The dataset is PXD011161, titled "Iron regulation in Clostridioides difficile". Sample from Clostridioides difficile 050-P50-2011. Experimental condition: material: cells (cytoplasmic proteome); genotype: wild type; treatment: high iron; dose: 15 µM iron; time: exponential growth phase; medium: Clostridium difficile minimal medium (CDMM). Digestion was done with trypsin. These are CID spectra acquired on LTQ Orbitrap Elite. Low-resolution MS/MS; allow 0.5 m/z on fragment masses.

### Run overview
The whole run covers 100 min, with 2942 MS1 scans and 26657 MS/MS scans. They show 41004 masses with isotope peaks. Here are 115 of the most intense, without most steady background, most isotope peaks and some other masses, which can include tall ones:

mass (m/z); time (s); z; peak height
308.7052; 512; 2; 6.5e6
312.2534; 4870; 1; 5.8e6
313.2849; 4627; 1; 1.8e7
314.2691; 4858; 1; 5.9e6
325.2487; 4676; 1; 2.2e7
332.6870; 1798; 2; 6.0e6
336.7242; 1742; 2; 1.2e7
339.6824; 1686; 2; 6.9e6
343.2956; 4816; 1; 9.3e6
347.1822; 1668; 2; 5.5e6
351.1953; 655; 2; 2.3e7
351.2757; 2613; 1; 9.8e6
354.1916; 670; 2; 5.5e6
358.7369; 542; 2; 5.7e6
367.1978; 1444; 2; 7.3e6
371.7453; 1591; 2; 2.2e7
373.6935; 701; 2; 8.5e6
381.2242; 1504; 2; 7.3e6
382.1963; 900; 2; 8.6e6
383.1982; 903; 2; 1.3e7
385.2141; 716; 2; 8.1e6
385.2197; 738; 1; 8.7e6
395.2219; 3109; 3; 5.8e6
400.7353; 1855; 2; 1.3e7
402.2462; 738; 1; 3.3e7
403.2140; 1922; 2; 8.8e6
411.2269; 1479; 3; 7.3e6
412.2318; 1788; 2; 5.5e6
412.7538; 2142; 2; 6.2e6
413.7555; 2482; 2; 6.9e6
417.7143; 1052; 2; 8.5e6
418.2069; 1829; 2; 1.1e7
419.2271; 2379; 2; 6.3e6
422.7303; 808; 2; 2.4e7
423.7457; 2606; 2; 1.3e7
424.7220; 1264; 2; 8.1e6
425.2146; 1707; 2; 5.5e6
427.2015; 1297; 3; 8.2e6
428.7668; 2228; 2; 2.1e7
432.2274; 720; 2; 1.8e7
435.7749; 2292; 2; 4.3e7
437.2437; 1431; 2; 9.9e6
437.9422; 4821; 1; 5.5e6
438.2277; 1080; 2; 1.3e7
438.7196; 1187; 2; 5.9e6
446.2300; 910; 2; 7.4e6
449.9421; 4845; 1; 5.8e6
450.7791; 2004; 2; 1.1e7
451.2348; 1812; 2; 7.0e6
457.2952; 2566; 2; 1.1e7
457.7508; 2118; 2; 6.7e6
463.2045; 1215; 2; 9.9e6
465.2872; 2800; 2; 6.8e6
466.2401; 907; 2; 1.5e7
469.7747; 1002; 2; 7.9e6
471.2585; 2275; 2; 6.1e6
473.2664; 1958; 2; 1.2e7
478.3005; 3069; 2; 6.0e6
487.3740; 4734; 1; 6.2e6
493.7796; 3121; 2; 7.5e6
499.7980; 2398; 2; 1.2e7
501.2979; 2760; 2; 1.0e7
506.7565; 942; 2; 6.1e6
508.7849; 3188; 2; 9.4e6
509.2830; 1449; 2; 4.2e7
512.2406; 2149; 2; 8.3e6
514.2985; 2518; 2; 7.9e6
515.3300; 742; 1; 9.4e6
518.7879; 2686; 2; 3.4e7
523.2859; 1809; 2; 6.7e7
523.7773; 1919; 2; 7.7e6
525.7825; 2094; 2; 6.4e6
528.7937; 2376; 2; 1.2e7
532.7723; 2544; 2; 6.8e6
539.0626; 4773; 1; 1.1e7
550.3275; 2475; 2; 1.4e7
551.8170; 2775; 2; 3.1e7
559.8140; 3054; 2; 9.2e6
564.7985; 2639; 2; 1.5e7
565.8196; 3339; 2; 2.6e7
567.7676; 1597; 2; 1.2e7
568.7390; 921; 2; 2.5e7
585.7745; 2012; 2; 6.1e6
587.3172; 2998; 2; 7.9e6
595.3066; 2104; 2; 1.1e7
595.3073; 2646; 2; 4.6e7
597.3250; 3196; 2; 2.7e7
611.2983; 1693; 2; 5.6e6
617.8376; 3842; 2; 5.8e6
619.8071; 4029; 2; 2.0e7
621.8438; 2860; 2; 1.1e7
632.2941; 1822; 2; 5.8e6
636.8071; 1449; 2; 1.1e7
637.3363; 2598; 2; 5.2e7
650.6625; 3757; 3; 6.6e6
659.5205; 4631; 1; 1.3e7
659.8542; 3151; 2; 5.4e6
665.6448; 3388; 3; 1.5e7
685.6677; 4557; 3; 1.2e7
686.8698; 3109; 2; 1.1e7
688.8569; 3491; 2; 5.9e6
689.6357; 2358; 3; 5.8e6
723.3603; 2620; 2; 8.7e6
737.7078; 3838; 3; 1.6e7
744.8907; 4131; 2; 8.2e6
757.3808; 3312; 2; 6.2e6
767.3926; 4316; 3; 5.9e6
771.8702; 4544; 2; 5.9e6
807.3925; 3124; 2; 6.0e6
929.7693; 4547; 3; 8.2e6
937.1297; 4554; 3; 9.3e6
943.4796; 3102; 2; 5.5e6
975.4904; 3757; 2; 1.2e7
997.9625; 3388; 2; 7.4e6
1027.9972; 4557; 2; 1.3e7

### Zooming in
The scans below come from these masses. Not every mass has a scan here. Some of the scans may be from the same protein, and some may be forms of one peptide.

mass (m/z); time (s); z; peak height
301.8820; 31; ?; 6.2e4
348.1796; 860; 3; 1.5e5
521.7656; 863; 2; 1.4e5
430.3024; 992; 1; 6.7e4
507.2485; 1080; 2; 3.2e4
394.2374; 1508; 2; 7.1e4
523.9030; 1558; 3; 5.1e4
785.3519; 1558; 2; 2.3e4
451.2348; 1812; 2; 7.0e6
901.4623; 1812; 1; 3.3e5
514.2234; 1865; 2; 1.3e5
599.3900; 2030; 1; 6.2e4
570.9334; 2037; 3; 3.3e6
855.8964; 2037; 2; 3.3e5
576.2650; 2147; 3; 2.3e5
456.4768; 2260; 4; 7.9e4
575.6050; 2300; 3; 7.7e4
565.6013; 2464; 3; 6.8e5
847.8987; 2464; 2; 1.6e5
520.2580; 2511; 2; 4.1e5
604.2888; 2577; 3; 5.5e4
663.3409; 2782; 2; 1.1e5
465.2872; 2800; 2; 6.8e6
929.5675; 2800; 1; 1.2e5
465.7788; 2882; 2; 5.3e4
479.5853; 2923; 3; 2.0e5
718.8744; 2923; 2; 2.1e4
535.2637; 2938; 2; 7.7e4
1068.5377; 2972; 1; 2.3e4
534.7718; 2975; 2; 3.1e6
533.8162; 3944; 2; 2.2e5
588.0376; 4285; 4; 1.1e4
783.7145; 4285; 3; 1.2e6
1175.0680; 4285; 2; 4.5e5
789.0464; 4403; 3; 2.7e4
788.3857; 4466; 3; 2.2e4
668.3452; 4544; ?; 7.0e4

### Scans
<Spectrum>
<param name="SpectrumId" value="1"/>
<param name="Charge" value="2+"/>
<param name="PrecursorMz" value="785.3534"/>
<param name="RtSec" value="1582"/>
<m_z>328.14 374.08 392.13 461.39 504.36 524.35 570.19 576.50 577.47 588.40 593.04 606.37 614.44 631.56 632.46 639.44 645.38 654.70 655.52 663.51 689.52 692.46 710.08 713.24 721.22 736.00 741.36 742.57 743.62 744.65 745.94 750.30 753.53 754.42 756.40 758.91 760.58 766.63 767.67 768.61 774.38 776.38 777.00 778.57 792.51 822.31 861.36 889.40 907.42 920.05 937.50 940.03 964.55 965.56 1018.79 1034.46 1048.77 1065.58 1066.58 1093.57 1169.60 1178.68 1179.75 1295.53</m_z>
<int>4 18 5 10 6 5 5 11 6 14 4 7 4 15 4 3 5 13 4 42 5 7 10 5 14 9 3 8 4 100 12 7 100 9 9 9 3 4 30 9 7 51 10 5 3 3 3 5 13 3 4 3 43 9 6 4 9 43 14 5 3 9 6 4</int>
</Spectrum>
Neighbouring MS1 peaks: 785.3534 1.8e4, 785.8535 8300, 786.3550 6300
Explained peaks:
461.39	y4
576.50	y5 +D
778.57	y7 +SD
907.42	y8 +E
964.55	y9 +G
1065.58	y10 +T
1178.68	y11 +L
663.51	y12(2+) +M(+15.99)
721.22	y13(2+) +D
392.13	b3 +EDM(+15.99)
606.37	b5 +LT
792.51	b7 +GE
1295.53	b12
760.58	y7-18
374.08	b3-18
588.40	b5-18
645.38	b6-18
774.38	b7-18
861.36	b8-18
776.38	precursor-18(2+)
965.56	y9 M+1
1066.58	y10 M+1
1179.75	y11 M+1
Candidate sequences:
1) EDM(+15.99)LTGESDDVSKK: high, 99%
Protein: P-type Ca(2+) transporter (BN1095_260025, A0A069A961)

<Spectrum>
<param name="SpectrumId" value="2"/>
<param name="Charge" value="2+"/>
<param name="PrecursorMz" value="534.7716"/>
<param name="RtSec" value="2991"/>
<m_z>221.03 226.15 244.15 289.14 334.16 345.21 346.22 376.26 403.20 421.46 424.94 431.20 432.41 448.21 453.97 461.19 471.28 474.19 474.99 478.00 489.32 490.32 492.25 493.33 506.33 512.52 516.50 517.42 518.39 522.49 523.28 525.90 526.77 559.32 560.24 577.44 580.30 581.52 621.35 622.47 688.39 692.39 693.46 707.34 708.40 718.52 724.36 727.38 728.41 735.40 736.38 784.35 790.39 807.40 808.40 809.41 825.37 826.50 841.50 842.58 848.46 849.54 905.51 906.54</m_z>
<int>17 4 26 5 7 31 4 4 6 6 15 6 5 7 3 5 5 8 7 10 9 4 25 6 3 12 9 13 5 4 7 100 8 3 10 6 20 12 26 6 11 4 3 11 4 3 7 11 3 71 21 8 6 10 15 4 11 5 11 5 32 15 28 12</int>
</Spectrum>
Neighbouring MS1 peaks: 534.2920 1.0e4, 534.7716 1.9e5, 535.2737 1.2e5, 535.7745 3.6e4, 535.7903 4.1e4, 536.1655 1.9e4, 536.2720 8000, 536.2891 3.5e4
Explained peaks:
244.15	y2 +PK
345.21	y3 +T
492.25	y4 +F
621.35	y5 +E
735.40	y6 +N
848.46	y7 +L
424.94	y7(2+)
905.51	y8 +G
221.03	b2 +YG
334.16	b3 +L
448.21	b4 +N
724.36	b6 +EF
825.37	b7 +T
226.15	y2-18
431.20	b4-17
559.32	b5-18
560.24	b5-17
707.34	b6-17
807.40	b7-18
808.40	b7-17
525.90	precursor-18(2+)
493.33	y4 M+1
622.47	y5 M+1
708.40	b6-17 M+1
736.38	y6 M+1
809.41	b7-17 M+1
826.50	b7 M+1
849.54	y7 M+1
906.54	y8 M+1
Candidate sequences:
1) YGLNEFTPK: high, 99%
Protein: P-type Ca(2+) transporter (BN1095_260025, A0A069A961)

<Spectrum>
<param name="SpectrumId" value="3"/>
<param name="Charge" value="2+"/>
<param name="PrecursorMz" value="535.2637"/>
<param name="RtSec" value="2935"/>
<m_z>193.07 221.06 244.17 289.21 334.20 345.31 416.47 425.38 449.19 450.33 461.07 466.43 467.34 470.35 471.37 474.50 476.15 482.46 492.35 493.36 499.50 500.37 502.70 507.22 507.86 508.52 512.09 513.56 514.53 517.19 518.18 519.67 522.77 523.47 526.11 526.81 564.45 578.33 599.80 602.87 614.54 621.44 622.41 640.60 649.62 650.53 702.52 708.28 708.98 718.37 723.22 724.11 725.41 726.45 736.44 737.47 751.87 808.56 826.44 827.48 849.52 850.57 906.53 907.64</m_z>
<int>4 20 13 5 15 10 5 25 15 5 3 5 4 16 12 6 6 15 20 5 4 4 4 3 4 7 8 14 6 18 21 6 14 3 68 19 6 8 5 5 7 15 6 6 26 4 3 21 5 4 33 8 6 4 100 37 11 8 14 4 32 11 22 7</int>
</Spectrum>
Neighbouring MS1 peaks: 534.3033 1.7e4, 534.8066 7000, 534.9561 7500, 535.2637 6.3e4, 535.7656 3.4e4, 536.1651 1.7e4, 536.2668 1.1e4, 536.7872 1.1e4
Compared with scan 2, this peptide measures about 0.98 Da heavier. Recurring here: that scan's b2, b3, y2, y3, y4, y5 and y7(2+).
Explained peaks:
244.17	y2 +PK
345.31	y3 +T
492.35	y4 +F
621.44	y5 +E
736.44	y6 +N(+0.98)
849.52	y7 +L
425.38	y7(2+)
906.53	y8 +G
221.06	b2 +YG
334.20	b3 +L
449.19	b4 +N(+0.98)
578.33	b5 +E
725.41	b6 +F
826.44	b7 +T
718.37	y6-18
708.28	b6-17
193.07	a2
526.11	precursor-18(2+)
450.33	b4 M+1
493.36	y4 M+1
622.41	y5 M+1
737.47	y6 M+1
827.48	b7 M+1
850.57	y7 M+1
907.64	y8 M+1
Candidate sequences:
1) YGLN(+0.98)EFTPK: high, 99%
Protein: P-type Ca(2+) transporter (BN1095_260025, A0A069A961)

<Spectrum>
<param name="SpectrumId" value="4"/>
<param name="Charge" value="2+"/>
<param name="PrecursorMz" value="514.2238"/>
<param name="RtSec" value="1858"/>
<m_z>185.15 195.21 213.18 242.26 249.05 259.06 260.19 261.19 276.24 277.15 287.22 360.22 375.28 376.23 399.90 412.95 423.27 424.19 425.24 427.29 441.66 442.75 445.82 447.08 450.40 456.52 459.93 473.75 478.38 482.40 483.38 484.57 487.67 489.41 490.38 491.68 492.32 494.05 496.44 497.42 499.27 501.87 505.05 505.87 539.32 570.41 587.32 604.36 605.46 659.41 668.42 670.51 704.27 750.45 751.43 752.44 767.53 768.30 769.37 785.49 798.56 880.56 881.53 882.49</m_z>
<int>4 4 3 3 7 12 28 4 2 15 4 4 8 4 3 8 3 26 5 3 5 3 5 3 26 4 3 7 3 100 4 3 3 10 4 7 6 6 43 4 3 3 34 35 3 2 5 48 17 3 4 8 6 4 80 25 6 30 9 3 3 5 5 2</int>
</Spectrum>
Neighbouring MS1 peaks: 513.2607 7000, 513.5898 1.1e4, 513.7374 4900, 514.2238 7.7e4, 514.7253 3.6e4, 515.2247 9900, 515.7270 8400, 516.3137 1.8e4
Explained peaks:
260.19	y2 +IK
375.28	y3 +D
489.41	y4 +N
604.36	y5 +N(+0.98)
751.43	y6 +F
277.15	b2 +M(+15.99)E
424.19	b3 +F
539.32	b4 +N(+0.98)
768.30	b6 +ND
881.53	b7 +I
242.26	y2-18
587.32	y5-17
259.06	b2-18
249.05	a2
505.05	precursor-18(2+)
425.24	b3 M+1
490.38	y4 M+1
605.46	y5 M+1
752.44	y6 M+1
769.37	b6 M+1
882.49	b7 M+1
Candidate sequences:
1) M(+15.99)EFN(+0.98)NDIK: medium, 65%
2) M(+15.99)EFNN(+0.98)DIK: very low, 30%
Too few site-determining ions to place the modification firmly.
Protein: P-type Ca(2+) transporter (BN1095_260025, A0A069A961)

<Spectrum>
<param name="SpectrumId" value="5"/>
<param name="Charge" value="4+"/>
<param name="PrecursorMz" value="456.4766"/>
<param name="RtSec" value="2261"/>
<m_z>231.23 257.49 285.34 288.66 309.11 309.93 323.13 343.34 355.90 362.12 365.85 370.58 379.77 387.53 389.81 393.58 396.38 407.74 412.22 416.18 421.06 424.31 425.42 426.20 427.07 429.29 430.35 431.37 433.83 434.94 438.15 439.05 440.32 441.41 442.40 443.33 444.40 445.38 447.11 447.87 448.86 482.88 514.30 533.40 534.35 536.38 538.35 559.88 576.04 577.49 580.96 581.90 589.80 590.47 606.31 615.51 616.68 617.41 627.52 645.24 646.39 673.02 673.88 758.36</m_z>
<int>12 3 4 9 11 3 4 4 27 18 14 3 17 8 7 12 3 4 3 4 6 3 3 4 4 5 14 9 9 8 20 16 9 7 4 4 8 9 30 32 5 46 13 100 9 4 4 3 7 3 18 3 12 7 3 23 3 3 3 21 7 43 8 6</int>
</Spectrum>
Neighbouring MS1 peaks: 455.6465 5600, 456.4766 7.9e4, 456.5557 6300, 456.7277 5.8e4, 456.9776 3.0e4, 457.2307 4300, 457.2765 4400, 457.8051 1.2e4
Explained peaks:
362.12	y3 +SKK
231.23	y4(2+) +V
288.66	y5(2+) +D
482.88	y9(2+)
533.40	y10(2+) +T
355.90	y10(3+)
589.80	y11(2+) +L
514.30	b4
645.24	b5 +M
758.36	b6 +L
379.77	b6(2+)
430.35	b7(2+) +T
673.02	b12-18(2+)
646.39	b5 M+1
Candidate sequences:
1) IREDMLTGESDDVSKK: high, 99%
Protein: P-type Ca(2+) transporter (BN1095_260025, A0A069A961)

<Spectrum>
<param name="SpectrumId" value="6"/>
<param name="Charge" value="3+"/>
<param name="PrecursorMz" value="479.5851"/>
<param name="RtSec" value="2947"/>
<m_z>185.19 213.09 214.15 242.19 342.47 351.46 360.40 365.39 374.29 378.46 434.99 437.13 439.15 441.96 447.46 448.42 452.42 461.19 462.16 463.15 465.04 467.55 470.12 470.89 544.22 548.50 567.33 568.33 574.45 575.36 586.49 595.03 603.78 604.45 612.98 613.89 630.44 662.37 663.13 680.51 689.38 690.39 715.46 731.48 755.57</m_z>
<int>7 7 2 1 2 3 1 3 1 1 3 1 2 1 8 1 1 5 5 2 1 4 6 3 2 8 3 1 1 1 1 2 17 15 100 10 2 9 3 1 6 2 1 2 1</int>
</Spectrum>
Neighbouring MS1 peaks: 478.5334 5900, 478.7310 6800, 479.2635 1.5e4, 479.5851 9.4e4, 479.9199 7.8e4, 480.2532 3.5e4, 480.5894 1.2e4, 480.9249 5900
Explained peaks:
447.46	y7(2+)
548.50	y9(2+) +SD
612.98	y10(2+) +E
662.37	y11(2+) +V
213.09	b2 +LV
603.78	y10-18(2+)
689.38	b6-18
185.19	a2
690.39	b6-18 M+1
Candidate sequences:
1) LVESDYGYHIIK: fairly high, 90%
Protein: peptidylprolyl isomerase (prsA, A0A069ATU8)

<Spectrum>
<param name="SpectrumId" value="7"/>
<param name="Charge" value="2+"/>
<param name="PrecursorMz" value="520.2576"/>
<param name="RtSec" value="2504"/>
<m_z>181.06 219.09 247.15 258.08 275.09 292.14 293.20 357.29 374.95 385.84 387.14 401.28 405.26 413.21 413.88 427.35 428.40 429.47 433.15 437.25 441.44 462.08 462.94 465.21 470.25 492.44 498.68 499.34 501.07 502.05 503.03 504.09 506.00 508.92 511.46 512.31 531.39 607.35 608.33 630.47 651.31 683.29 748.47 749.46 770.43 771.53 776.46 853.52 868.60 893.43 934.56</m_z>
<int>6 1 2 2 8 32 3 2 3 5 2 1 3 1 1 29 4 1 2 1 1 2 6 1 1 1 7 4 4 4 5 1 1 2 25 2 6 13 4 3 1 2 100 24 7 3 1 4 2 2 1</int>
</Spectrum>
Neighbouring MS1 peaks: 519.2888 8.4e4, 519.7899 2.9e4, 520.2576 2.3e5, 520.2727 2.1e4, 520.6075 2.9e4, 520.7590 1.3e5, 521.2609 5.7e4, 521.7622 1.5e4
Explained peaks:
748.47	y6
292.14	b2 +YQ
893.43	b7
357.29	y3-18
275.09	b2-17
511.46	precursor-18(2+)
749.46	y6 M+1
Candidate sequences:
1) YQPFEEVK: high, 99%
Protein: peptidylprolyl isomerase (prsA, A0A069ATU8)

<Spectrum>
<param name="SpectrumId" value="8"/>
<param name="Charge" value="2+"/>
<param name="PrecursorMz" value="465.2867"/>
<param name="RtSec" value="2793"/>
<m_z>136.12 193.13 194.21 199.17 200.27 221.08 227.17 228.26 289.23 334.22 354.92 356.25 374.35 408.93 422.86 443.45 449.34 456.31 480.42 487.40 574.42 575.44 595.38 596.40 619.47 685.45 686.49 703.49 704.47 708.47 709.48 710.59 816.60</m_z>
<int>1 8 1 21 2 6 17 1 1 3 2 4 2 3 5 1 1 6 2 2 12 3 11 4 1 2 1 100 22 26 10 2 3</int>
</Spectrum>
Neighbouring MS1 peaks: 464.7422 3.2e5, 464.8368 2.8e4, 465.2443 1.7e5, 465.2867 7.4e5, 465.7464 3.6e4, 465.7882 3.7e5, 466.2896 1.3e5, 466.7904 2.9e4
Explained peaks:
374.35	y3 +NLK
574.42	y5 +SI
703.49	y6 +E
816.60	y7 +I
408.93	y7(2+)
227.17	b2 +LI
685.45	y6-18
199.17	a2
456.31	precursor-18(2+)
575.44	y5 M+1
704.47	y6 M+1
Candidate sequences:
1) LIESINLK: high, 99%
Protein: P-type Ca(2+) transporter (BN1095_260025, A0A069A961)

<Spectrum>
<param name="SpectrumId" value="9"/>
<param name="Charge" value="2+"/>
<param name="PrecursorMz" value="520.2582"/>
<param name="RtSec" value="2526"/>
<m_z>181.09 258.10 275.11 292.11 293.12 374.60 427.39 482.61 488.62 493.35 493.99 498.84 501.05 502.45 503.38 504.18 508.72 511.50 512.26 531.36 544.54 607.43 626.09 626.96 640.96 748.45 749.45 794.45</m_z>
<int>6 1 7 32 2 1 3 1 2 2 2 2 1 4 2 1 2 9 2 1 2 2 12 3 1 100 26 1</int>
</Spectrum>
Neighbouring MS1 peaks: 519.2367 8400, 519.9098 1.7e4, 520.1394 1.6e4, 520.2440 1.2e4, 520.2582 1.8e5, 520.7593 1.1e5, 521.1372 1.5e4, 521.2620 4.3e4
Explained peaks:
748.45	y6
292.11	b2 +YQ
275.11	b2-17
511.50	precursor-18(2+)
749.45	y6 M+1
Candidate sequences:
1) YQPFEEVK: fairly high, 90%
Protein: peptidylprolyl isomerase (prsA, A0A069ATU8)

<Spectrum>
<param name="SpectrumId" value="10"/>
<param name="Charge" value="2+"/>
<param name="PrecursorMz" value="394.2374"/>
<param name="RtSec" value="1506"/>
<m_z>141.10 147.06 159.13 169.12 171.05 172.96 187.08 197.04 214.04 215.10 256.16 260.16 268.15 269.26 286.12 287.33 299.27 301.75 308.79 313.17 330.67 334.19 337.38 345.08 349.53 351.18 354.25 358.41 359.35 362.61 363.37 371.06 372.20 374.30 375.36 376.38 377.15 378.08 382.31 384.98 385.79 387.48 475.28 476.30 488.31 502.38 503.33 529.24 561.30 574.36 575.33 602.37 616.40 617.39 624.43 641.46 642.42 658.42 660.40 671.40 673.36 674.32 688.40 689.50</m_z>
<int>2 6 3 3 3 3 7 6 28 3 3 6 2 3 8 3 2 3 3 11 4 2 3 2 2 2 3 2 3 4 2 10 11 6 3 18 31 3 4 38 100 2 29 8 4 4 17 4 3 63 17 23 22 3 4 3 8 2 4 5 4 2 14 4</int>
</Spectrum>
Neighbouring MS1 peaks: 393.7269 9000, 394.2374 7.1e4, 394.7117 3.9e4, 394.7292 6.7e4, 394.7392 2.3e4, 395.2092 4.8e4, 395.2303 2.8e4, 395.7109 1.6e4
Explained peaks:
147.06	y1 +K
260.16	y2 +I
374.30	y3 +N
475.28	y4 +T
574.36	y5 +V
688.40	y6 +N
214.04	b2 +VN
313.17	b3 +V
671.40	y6-17
197.04	b2-17
384.98	precursor-18(2+)
476.30	y4 M+1
575.33	y5 M+1
689.50	y6 M+1
Candidate sequences:
1) VNVTNIK: high, 98%
Protein: CAAX amino terminal protease self- immunity (PDLFYP43_01439, A0A6N3HP23)

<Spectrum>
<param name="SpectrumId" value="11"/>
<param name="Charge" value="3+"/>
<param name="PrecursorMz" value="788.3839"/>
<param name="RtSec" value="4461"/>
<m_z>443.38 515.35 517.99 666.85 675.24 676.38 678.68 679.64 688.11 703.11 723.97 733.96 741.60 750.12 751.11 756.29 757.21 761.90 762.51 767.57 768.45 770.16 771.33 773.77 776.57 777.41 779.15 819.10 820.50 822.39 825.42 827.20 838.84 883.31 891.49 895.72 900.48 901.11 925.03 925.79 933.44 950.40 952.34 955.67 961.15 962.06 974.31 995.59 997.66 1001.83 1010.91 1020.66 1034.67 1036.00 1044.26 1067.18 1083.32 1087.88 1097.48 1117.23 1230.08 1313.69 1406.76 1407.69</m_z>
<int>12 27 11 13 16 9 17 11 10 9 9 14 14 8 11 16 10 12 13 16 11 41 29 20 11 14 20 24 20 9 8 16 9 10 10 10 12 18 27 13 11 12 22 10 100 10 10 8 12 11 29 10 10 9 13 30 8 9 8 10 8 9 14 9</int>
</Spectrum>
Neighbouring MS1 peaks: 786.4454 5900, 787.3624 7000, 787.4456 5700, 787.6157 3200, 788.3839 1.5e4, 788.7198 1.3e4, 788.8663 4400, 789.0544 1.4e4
Explained peaks:
515.35	y5
933.44	y9
770.16	y14(2+)
961.15	y18(2+)
1067.18	y20(2+) +LV
443.38	b4
825.42	b8
925.03	b17(2+)
Candidate sequences:
1) SE(+14.02)LVPGDIVYIETGDM(+15.99)VPADGR: low, 40%
Protein: P-type Ca(2+) transporter (BN1095_260025, A0A069A961), if the peptide is right

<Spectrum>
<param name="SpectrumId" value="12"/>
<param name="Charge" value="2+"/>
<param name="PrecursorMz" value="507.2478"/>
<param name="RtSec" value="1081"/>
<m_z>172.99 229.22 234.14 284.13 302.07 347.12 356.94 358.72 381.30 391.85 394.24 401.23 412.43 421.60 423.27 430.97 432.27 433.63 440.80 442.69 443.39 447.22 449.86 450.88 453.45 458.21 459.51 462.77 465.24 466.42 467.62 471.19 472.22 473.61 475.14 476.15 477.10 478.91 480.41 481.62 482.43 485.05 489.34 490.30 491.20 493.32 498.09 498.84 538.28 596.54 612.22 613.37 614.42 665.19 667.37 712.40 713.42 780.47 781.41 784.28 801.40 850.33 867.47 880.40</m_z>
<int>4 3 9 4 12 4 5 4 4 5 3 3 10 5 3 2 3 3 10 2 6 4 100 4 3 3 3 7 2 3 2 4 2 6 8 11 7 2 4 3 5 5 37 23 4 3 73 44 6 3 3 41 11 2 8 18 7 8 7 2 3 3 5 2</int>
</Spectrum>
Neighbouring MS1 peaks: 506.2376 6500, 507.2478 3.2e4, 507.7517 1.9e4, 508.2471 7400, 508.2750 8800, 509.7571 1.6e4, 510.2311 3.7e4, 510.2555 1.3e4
Explained peaks:
234.14	y2 +SK
476.15	y4 +Q(+0.98)I
613.37	y5 +H
712.40	y6 +V
449.86	y8(2+) +GE
302.07	b3 +DGE
401.23	b4 +V
538.28	b5 +H
667.37	b6 +Q(+0.98)
780.47	b7 +I
867.47	b8 +S
412.43	y7-18(2+)
440.80	y8-18(2+)
284.13	b3-18
850.33	b8-17
498.09	precursor-18(2+)
614.42	y5 M+1
713.42	y6 M+1
Candidate sequences:
1) DGEVHQ(+0.98)ISK: high, 99%
Protein: P-type Ca(2+) transporter (BN1095_260025, A0A069A961)

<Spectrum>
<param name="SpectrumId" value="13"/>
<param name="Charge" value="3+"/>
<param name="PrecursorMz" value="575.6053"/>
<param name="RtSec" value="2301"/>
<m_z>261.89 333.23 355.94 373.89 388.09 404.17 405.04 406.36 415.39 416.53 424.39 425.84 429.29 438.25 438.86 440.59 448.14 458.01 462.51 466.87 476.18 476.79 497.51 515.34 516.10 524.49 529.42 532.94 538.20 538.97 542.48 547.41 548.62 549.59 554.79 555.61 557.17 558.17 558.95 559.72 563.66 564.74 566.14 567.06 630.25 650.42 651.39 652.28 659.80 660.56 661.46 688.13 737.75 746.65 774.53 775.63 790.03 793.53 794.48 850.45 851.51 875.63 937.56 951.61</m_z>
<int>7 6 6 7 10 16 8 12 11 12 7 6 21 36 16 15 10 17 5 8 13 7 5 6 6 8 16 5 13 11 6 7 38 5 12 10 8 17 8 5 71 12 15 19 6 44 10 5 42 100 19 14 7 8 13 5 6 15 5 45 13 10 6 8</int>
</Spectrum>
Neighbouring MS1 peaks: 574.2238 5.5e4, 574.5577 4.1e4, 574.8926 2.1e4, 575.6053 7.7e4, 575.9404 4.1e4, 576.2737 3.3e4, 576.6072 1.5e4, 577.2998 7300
Explained peaks:
333.23	y3 +VSK
650.42	y6 +SDD
793.53	y7 +E(+14.02)
850.45	y8 +G
425.84	y8(2+)
951.61	y9 +T
532.94	y10(2+) +L
774.53	b6
875.63	b7 +T
438.25	b7(2+)
466.87	b8(2+) +G
790.03	b14(2+)
458.01	b8-18(2+)
529.42	b9-18(2+)
688.13	b12-18(2+)
538.20	y14(3+) or b9(2+)
651.39	y6 M+1
775.63	b6 M+1
794.48	y7 M+1
851.51	y8 M+1
Candidate sequences:
1) IREDM(+15.99)LTGE(+14.02)SDDVSK: fairly high, 90%
Protein: P-type Ca(2+) transporter (BN1095_260025, A0A069A961)

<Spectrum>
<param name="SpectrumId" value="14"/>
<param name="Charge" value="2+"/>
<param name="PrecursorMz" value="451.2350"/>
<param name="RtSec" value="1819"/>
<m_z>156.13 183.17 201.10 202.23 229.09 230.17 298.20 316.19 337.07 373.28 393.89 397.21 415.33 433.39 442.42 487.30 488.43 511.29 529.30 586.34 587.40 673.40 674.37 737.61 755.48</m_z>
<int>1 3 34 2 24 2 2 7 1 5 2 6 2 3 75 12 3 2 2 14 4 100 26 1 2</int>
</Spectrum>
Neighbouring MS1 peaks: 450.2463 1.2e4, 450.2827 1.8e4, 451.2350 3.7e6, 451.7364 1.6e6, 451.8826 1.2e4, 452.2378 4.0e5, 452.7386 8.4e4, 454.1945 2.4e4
Explained peaks:
373.28	y3 +PEK
487.30	y4 +N
586.34	y5 +V
673.40	y6 +S
229.09	b2 +DL
316.19	b3 +S
415.33	b4 +V
529.30	b5 +N
755.48	b7 +PE
298.20	b3-18
397.21	b4-18
511.29	b5-18
201.10	a2
442.42	precursor-18(2+)
488.43	y4 M+1
587.40	y5 M+1
674.37	y6 M+1
Candidate sequences:
1) DLSVNPEK: high, 99%
Protein: P-type Ca(2+) transporter (BN1095_260025, A0A069A961)

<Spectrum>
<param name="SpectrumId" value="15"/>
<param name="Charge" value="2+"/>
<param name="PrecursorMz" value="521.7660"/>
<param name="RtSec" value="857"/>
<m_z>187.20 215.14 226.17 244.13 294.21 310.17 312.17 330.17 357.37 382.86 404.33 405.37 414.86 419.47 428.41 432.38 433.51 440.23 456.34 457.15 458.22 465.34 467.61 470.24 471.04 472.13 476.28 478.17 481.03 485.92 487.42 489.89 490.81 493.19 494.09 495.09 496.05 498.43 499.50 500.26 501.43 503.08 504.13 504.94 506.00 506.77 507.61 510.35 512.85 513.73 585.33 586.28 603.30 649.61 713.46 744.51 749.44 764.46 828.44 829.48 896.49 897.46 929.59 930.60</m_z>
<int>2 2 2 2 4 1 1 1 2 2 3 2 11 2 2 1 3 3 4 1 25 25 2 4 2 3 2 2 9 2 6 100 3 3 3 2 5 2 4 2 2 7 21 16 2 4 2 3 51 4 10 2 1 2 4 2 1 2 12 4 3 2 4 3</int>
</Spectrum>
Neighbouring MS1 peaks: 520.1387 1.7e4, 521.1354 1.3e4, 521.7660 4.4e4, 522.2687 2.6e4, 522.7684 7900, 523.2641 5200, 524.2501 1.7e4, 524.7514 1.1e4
Explained peaks:
294.21	y2 +M(+15.99)K
585.33	y4 +YQ
713.46	y5 +K
357.37	y5(2+)
828.44	y6 +D
414.86	y6(2+)
929.59	y7 +T
465.34	y7(2+)
215.14	b2 +IT
458.22	b4 +DK
749.44	b6 +YQ
896.49	b7 +M(+15.99)
404.33	y3-18
187.20	a2
512.85	precursor-18(2+)
586.28	y4 M+1
829.48	y6 M+1
897.46	b7 M+1
Candidate sequences:
1) ITDKYQM(+15.99)K: high, 99%
Protein: peptidylprolyl isomerase (prsA, A0A069ATU8)

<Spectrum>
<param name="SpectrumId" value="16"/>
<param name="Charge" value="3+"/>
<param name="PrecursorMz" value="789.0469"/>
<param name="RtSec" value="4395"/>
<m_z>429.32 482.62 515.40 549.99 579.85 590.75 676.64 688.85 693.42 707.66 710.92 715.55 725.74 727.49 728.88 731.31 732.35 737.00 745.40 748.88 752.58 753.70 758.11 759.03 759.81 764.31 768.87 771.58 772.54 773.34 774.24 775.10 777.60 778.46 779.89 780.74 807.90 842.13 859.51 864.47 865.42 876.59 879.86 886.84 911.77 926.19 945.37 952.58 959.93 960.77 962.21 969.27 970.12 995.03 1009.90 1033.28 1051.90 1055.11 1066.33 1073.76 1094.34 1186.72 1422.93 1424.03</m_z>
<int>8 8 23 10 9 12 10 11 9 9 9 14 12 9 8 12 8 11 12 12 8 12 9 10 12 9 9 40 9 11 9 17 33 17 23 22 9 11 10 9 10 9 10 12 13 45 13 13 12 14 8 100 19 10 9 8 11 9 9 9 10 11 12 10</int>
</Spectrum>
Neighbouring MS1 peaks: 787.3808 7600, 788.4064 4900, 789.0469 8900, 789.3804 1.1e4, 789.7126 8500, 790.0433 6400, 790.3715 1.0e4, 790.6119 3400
Explained peaks: none made
Candidate sequences: no peptide assigned

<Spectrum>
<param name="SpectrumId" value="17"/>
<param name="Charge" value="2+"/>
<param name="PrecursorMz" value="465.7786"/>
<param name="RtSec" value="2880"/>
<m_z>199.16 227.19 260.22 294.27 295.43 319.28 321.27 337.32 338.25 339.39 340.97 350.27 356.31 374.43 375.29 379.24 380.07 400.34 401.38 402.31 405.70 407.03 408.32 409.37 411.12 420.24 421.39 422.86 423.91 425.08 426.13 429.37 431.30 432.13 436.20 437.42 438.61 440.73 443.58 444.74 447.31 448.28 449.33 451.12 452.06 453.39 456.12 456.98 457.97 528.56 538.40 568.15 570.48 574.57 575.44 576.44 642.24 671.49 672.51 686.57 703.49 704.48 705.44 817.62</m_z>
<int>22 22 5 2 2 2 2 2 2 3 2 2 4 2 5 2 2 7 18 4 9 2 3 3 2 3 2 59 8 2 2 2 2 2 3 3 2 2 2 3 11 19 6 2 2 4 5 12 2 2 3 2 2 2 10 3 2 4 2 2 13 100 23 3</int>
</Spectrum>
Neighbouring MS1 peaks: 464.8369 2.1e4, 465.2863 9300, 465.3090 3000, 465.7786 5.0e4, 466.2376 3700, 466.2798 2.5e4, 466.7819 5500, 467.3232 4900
Explained peaks:
260.22	y2 +LK
375.29	y3 +N(+0.98)
575.44	y5 +SI
704.48	y6 +E
817.62	y7 +I
227.19	b2 +LI
356.31	b3 +E
671.49	b6 +SIN(+0.98)
338.25	b3-18
538.40	b5-18
199.16	a2
456.98	precursor-18(2+)
576.44	y5 M+1
672.51	b6 M+1
705.44	y6 M+1
Candidate sequences:
1) LIESIN(+0.98)LK: high, 99%
Protein: P-type Ca(2+) transporter (BN1095_260025, A0A069A961)

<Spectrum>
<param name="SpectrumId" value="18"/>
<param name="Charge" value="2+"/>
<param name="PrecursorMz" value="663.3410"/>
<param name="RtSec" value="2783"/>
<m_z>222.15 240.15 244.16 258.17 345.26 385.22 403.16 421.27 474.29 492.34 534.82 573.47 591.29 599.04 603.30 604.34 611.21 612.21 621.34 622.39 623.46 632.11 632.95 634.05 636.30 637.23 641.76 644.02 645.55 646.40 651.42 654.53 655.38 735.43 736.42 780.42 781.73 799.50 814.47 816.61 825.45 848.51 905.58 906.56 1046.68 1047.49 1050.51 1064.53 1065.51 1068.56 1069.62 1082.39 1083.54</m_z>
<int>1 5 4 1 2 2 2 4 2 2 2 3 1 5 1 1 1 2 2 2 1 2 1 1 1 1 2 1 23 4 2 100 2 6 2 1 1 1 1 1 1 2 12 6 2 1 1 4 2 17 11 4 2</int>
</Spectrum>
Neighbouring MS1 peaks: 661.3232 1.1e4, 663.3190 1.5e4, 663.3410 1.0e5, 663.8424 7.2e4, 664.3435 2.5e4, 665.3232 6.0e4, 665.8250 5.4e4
Relative to scan 2, the neutral mass is about 257.14 Da heavier. Shared peaks include scan 2's y2, y3, y6 and y8. Shifted by that mass: scan 2's b7 to 1082.39 (b9 here).
Explained peaks:
244.16	y2 +PK
345.26	y3 +T
735.43	y6 +NEF
905.58	y8 +GL
1068.56	y9 +Y
599.04	y10(2+) +K
421.27	b3 +EKY
1082.39	b9
240.15	b2-18
403.16	b3-18
573.47	b5-18
1064.53	b9-18
654.53	precursor-18(2+)
736.42	y6 M+1
906.56	y8 M+1
1069.62	y9 M+1
1083.54	b9 M+1
Candidate sequences:
1) EKYGLNEFTPK: high, 99%
Protein: P-type Ca(2+) transporter (BN1095_260025, A0A069A961)

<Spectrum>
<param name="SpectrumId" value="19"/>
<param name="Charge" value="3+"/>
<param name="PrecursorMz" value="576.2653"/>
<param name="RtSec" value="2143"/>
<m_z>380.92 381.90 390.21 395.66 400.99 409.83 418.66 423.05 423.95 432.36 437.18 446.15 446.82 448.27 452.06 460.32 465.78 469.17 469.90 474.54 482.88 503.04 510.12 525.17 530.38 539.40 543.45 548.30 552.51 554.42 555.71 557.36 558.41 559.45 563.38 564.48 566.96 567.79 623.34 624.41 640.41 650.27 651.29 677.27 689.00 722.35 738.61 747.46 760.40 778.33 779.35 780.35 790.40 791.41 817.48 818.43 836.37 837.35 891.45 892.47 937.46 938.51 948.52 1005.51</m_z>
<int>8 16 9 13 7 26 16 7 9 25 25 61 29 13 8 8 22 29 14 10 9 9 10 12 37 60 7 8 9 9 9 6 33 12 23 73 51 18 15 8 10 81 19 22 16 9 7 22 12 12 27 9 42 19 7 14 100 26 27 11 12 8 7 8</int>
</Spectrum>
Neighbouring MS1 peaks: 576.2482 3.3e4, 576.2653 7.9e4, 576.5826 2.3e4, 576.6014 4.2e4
Explained peaks:
448.27	y4
563.38	y5 +D
650.27	y6 +S
779.35	y7 +E
390.21	y7(2+)
836.37	y8 +G
418.66	y8(2+)
937.46	y9 +T
469.17	y9(2+)
677.27	b5
790.40	b6 +L
395.66	b6(2+)
891.45	b7 +T
446.15	b7(2+)
948.52	b8 +G
539.40	b9(2+) +E
640.41	b11(2+) +SD
747.46	b13(2+) +DV
460.32	y9-18(2+)
530.38	b9-18(2+)
651.29	y6 M+1
780.35	y7 M+1
791.41	b6 M+1
837.35	y8 M+1
892.47	b7 M+1
938.51	y9 M+1
Candidate sequences:
1) IREDM(+31.99)LTGESDDVSK: medium, 70%
Protein: P-type Ca(2+) transporter (BN1095_260025, A0A069A961), if the peptide is right

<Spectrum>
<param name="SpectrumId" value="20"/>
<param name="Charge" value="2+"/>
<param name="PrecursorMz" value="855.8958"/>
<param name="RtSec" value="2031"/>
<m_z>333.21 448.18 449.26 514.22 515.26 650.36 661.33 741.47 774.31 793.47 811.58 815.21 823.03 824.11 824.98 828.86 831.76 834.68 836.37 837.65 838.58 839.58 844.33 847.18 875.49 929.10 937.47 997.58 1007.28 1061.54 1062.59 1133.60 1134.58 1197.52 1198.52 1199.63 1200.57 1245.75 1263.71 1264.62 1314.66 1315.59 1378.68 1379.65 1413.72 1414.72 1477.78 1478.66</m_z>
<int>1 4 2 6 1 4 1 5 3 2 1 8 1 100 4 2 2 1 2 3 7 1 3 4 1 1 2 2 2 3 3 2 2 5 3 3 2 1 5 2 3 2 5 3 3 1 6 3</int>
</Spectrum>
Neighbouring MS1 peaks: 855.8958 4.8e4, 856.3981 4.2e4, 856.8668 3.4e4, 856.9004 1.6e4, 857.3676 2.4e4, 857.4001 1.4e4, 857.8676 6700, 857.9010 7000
Compared with scan 13, this peptide measures about 14.02 Da lighter. Recurring here: scan 13's b6, b7, y3 and y6.
Explained peaks:
333.21	y3 +VSK
448.18	y4 +D
650.36	y6 +SD
1197.52	y11
514.22	b4
774.31	b6 +M(+15.99)L
875.49	b7 +T
1061.54	b9 +GE
1263.71	b11 +SD
1378.68	b12 +D
1477.78	b13 +V
515.26	b4 M+1
1198.52	y11 M+1
1264.62	b11 M+1
1379.65	b12 M+1
1478.66	b13 M+1
Candidate sequences:
1) IREDM(+15.99)LTGESDDVSK: high, 99%
Protein: P-type Ca(2+) transporter (BN1095_260025, A0A069A961)

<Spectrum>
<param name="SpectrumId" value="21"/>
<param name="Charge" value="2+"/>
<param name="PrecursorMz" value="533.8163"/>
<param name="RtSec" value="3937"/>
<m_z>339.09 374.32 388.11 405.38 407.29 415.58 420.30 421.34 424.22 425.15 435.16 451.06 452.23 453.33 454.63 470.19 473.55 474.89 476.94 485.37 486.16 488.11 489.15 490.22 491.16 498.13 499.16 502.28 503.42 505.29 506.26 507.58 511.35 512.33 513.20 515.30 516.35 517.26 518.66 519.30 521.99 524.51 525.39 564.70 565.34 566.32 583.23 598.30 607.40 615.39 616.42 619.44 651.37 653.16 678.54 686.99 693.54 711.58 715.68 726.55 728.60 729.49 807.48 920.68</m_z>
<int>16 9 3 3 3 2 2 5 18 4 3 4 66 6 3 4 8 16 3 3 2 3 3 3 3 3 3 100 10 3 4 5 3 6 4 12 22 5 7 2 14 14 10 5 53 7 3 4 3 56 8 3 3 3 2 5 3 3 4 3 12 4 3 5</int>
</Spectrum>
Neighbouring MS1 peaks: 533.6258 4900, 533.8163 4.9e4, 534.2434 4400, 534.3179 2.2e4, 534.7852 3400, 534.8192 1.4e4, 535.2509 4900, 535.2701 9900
Explained peaks:
374.32	y3 +NLK
502.28	y4 +Q
615.39	y5 +I
728.60	y6 +L
339.09	b3 +(-17.03)-QNL
452.23	b4 +L
565.34	b5 +I
807.48	b7 +QN
424.22	a4
453.33	b4 M+1
503.42	y4 M+1
566.32	b5 M+1
616.42	y5 M+1
729.49	y6 M+1
Candidate sequences:
1) (-17.03)-QNLLIQNLK: high, 99%
Protein: peptidylprolyl isomerase (prsA, A0A069ATU8)

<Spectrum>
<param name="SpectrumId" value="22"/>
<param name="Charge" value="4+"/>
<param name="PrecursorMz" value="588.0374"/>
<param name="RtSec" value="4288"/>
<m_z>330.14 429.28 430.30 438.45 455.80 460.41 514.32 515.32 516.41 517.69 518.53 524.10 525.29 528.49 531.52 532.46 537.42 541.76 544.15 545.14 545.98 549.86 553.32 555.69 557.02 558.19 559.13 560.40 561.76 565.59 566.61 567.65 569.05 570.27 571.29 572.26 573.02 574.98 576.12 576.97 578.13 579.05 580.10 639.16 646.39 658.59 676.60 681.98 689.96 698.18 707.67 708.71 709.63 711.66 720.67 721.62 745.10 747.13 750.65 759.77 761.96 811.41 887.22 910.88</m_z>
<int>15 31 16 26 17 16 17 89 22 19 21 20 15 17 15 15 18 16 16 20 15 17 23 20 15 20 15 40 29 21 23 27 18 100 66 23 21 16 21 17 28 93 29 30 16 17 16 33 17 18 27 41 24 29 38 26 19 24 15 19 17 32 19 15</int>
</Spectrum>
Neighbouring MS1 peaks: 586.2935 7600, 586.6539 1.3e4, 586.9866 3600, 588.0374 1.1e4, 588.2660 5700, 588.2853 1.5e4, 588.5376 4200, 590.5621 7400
Explained peaks:
515.32	y5
639.16	y12(2+)
720.67	y13(2+) +Y
429.28	b4
811.41	b8
658.59	b12(2+)
708.71	b13(2+) +T
330.14	b3 or y3-17
516.41	y5 M+1
Candidate sequences:
1) SELVPGDIVYIETGDM(+15.99)VPADGR: fairly high, 90%
Protein: P-type Ca(2+) transporter (BN1095_260025, A0A069A961)

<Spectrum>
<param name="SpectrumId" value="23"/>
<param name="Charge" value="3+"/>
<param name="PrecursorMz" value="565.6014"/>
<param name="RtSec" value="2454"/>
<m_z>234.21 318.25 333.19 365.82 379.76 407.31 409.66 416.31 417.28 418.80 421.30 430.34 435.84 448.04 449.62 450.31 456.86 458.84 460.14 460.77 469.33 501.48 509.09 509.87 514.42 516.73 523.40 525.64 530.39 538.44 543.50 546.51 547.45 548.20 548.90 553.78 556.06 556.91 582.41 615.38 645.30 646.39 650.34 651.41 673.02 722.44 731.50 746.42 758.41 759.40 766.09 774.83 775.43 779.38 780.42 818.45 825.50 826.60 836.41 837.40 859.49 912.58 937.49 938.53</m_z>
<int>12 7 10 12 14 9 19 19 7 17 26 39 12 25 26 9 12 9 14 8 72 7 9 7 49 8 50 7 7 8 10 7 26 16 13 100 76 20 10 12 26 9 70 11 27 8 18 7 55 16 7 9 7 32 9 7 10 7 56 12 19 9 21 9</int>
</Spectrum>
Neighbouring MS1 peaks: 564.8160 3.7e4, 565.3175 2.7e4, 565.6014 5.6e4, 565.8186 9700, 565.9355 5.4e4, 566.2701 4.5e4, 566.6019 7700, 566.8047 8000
Against scan 20, this peptide measures about 15.99 Da lighter. The peaks in common include that scan's y3 and y6. Moved by the same mass: scan 20's b6 to 758.41, b7 to 859.49.
Explained peaks:
234.21	y2 +SK
333.19	y3 +V
650.34	y6 +SDD
779.38	y7 +E
836.41	y8 +G
418.80	y8(2+)
937.49	y9 +T
469.33	y9(2+)
645.30	b5
758.41	b6 +L
379.76	b6(2+)
859.49	b7 +T
430.34	b7(2+)
458.84	b8(2+) +G
523.40	b9(2+) +E
731.50	b13(2+)
774.83	b14(2+) +S
818.45	y8-18
421.30	b7-18(2+)
615.38	b11-18(2+)
673.02	b12-18(2+)
722.44	b13-18(2+)
514.42	b4 or b9-18(2+)
646.39	b5 M+1
651.41	y6 M+1
759.40	b6 M+1
780.42	y7 M+1
837.40	y8 M+1
938.53	y9 M+1
Candidate sequences:
1) IREDMLTGESDDVSK: high, 99%
Protein: P-type Ca(2+) transporter (BN1095_260025, A0A069A961)

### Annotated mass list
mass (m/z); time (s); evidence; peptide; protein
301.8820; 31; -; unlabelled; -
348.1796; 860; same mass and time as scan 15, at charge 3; ITDKYQM(+15.99)K; prsA
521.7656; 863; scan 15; ITDKYQM(+15.99)K; prsA
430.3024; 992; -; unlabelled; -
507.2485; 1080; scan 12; DGEVHQ(+0.98)ISK; P-type Ca(2+) transporter (A0A069A961)
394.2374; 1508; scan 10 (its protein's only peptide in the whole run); VNVTNIK; CAAX amino terminal protease self- immunity (A0A6N3HP23) (rests on one peptide)
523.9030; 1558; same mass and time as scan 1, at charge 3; EDM(+15.99)LTGESDDVSKK; P-type Ca(2+) transporter (A0A069A961)
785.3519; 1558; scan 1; EDM(+15.99)LTGESDDVSKK; P-type Ca(2+) transporter (A0A069A961)
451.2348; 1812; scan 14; DLSVNPEK; P-type Ca(2+) transporter (A0A069A961)
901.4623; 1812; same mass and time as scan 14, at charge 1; DLSVNPEK; P-type Ca(2+) transporter (A0A069A961)
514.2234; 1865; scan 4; M(+15.99)EFN(+0.98)NDIK (site uncertain); P-type Ca(2+) transporter (A0A069A961)
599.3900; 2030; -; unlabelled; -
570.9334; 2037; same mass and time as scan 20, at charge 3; IREDM(+15.99)LTGESDDVSK; P-type Ca(2+) transporter (A0A069A961)
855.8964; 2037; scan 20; IREDM(+15.99)LTGESDDVSK; P-type Ca(2+) transporter (A0A069A961)
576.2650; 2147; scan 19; IREDM(+31.99)LTGESDDVSK (uncertain); P-type Ca(2+) transporter (A0A069A961), if the peptide is right
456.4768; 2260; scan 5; IREDMLTGESDDVSKK; P-type Ca(2+) transporter (A0A069A961)
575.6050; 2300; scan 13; IREDM(+15.99)LTGE(+14.02)SDDVSK; P-type Ca(2+) transporter (A0A069A961)
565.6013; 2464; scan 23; IREDMLTGESDDVSK; P-type Ca(2+) transporter (A0A069A961)
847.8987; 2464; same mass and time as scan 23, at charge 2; IREDMLTGESDDVSK; P-type Ca(2+) transporter (A0A069A961)
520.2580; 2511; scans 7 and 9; YQPFEEVK; prsA
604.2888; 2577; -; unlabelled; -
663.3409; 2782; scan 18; EKYGLNEFTPK; P-type Ca(2+) transporter (A0A069A961)
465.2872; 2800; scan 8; LIESINLK; P-type Ca(2+) transporter (A0A069A961)
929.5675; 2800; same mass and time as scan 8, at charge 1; LIESINLK; P-type Ca(2+) transporter (A0A069A961)
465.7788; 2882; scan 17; LIESIN(+0.98)LK; P-type Ca(2+) transporter (A0A069A961)
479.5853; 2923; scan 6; LVESDYGYHIIK; prsA
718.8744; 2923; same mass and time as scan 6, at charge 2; LVESDYGYHIIK; prsA
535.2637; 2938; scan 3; YGLN(+0.98)EFTPK; P-type Ca(2+) transporter (A0A069A961)
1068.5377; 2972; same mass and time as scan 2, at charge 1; YGLNEFTPK; P-type Ca(2+) transporter (A0A069A961)
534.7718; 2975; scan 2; YGLNEFTPK; P-type Ca(2+) transporter (A0A069A961)
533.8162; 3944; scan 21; (-17.03)-QNLLIQNLK; prsA
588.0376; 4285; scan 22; SELVPGDIVYIETGDM(+15.99)VPADGR; P-type Ca(2+) transporter (A0A069A961)
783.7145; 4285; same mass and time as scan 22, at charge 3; SELVPGDIVYIETGDM(+15.99)VPADGR; P-type Ca(2+) transporter (A0A069A961)
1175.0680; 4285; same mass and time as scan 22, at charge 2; SELVPGDIVYIETGDM(+15.99)VPADGR; P-type Ca(2+) transporter (A0A069A961)
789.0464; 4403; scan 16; unlabelled; -
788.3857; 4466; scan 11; SE(+14.02)LVPGDIVYIETGDM(+15.99)VPADGR (only a guess); P-type Ca(2+) transporter (A0A069A961), if the peptide is right
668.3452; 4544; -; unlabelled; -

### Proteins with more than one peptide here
- Scans 1, 2, 3, 4, 5, 8, 12, 13, 14, 17, 18, 20, 22 and 23: 10 peptides of P-type Ca(2+) transporter (BN1095_260025, A0A069A961). These scans cover residues 5-12, 24-31, 43-53 and 132-186 of its 923 residues. Scans 11 and 19 may belong here too.
- Scans 6, 7, 9, 15 and 21: 4 peptides of peptidylprolyl isomerase (prsA, A0A069ATU8). These scans cover residues 319-330, 336-343, 355-363 and 370-377 of its 380 residues.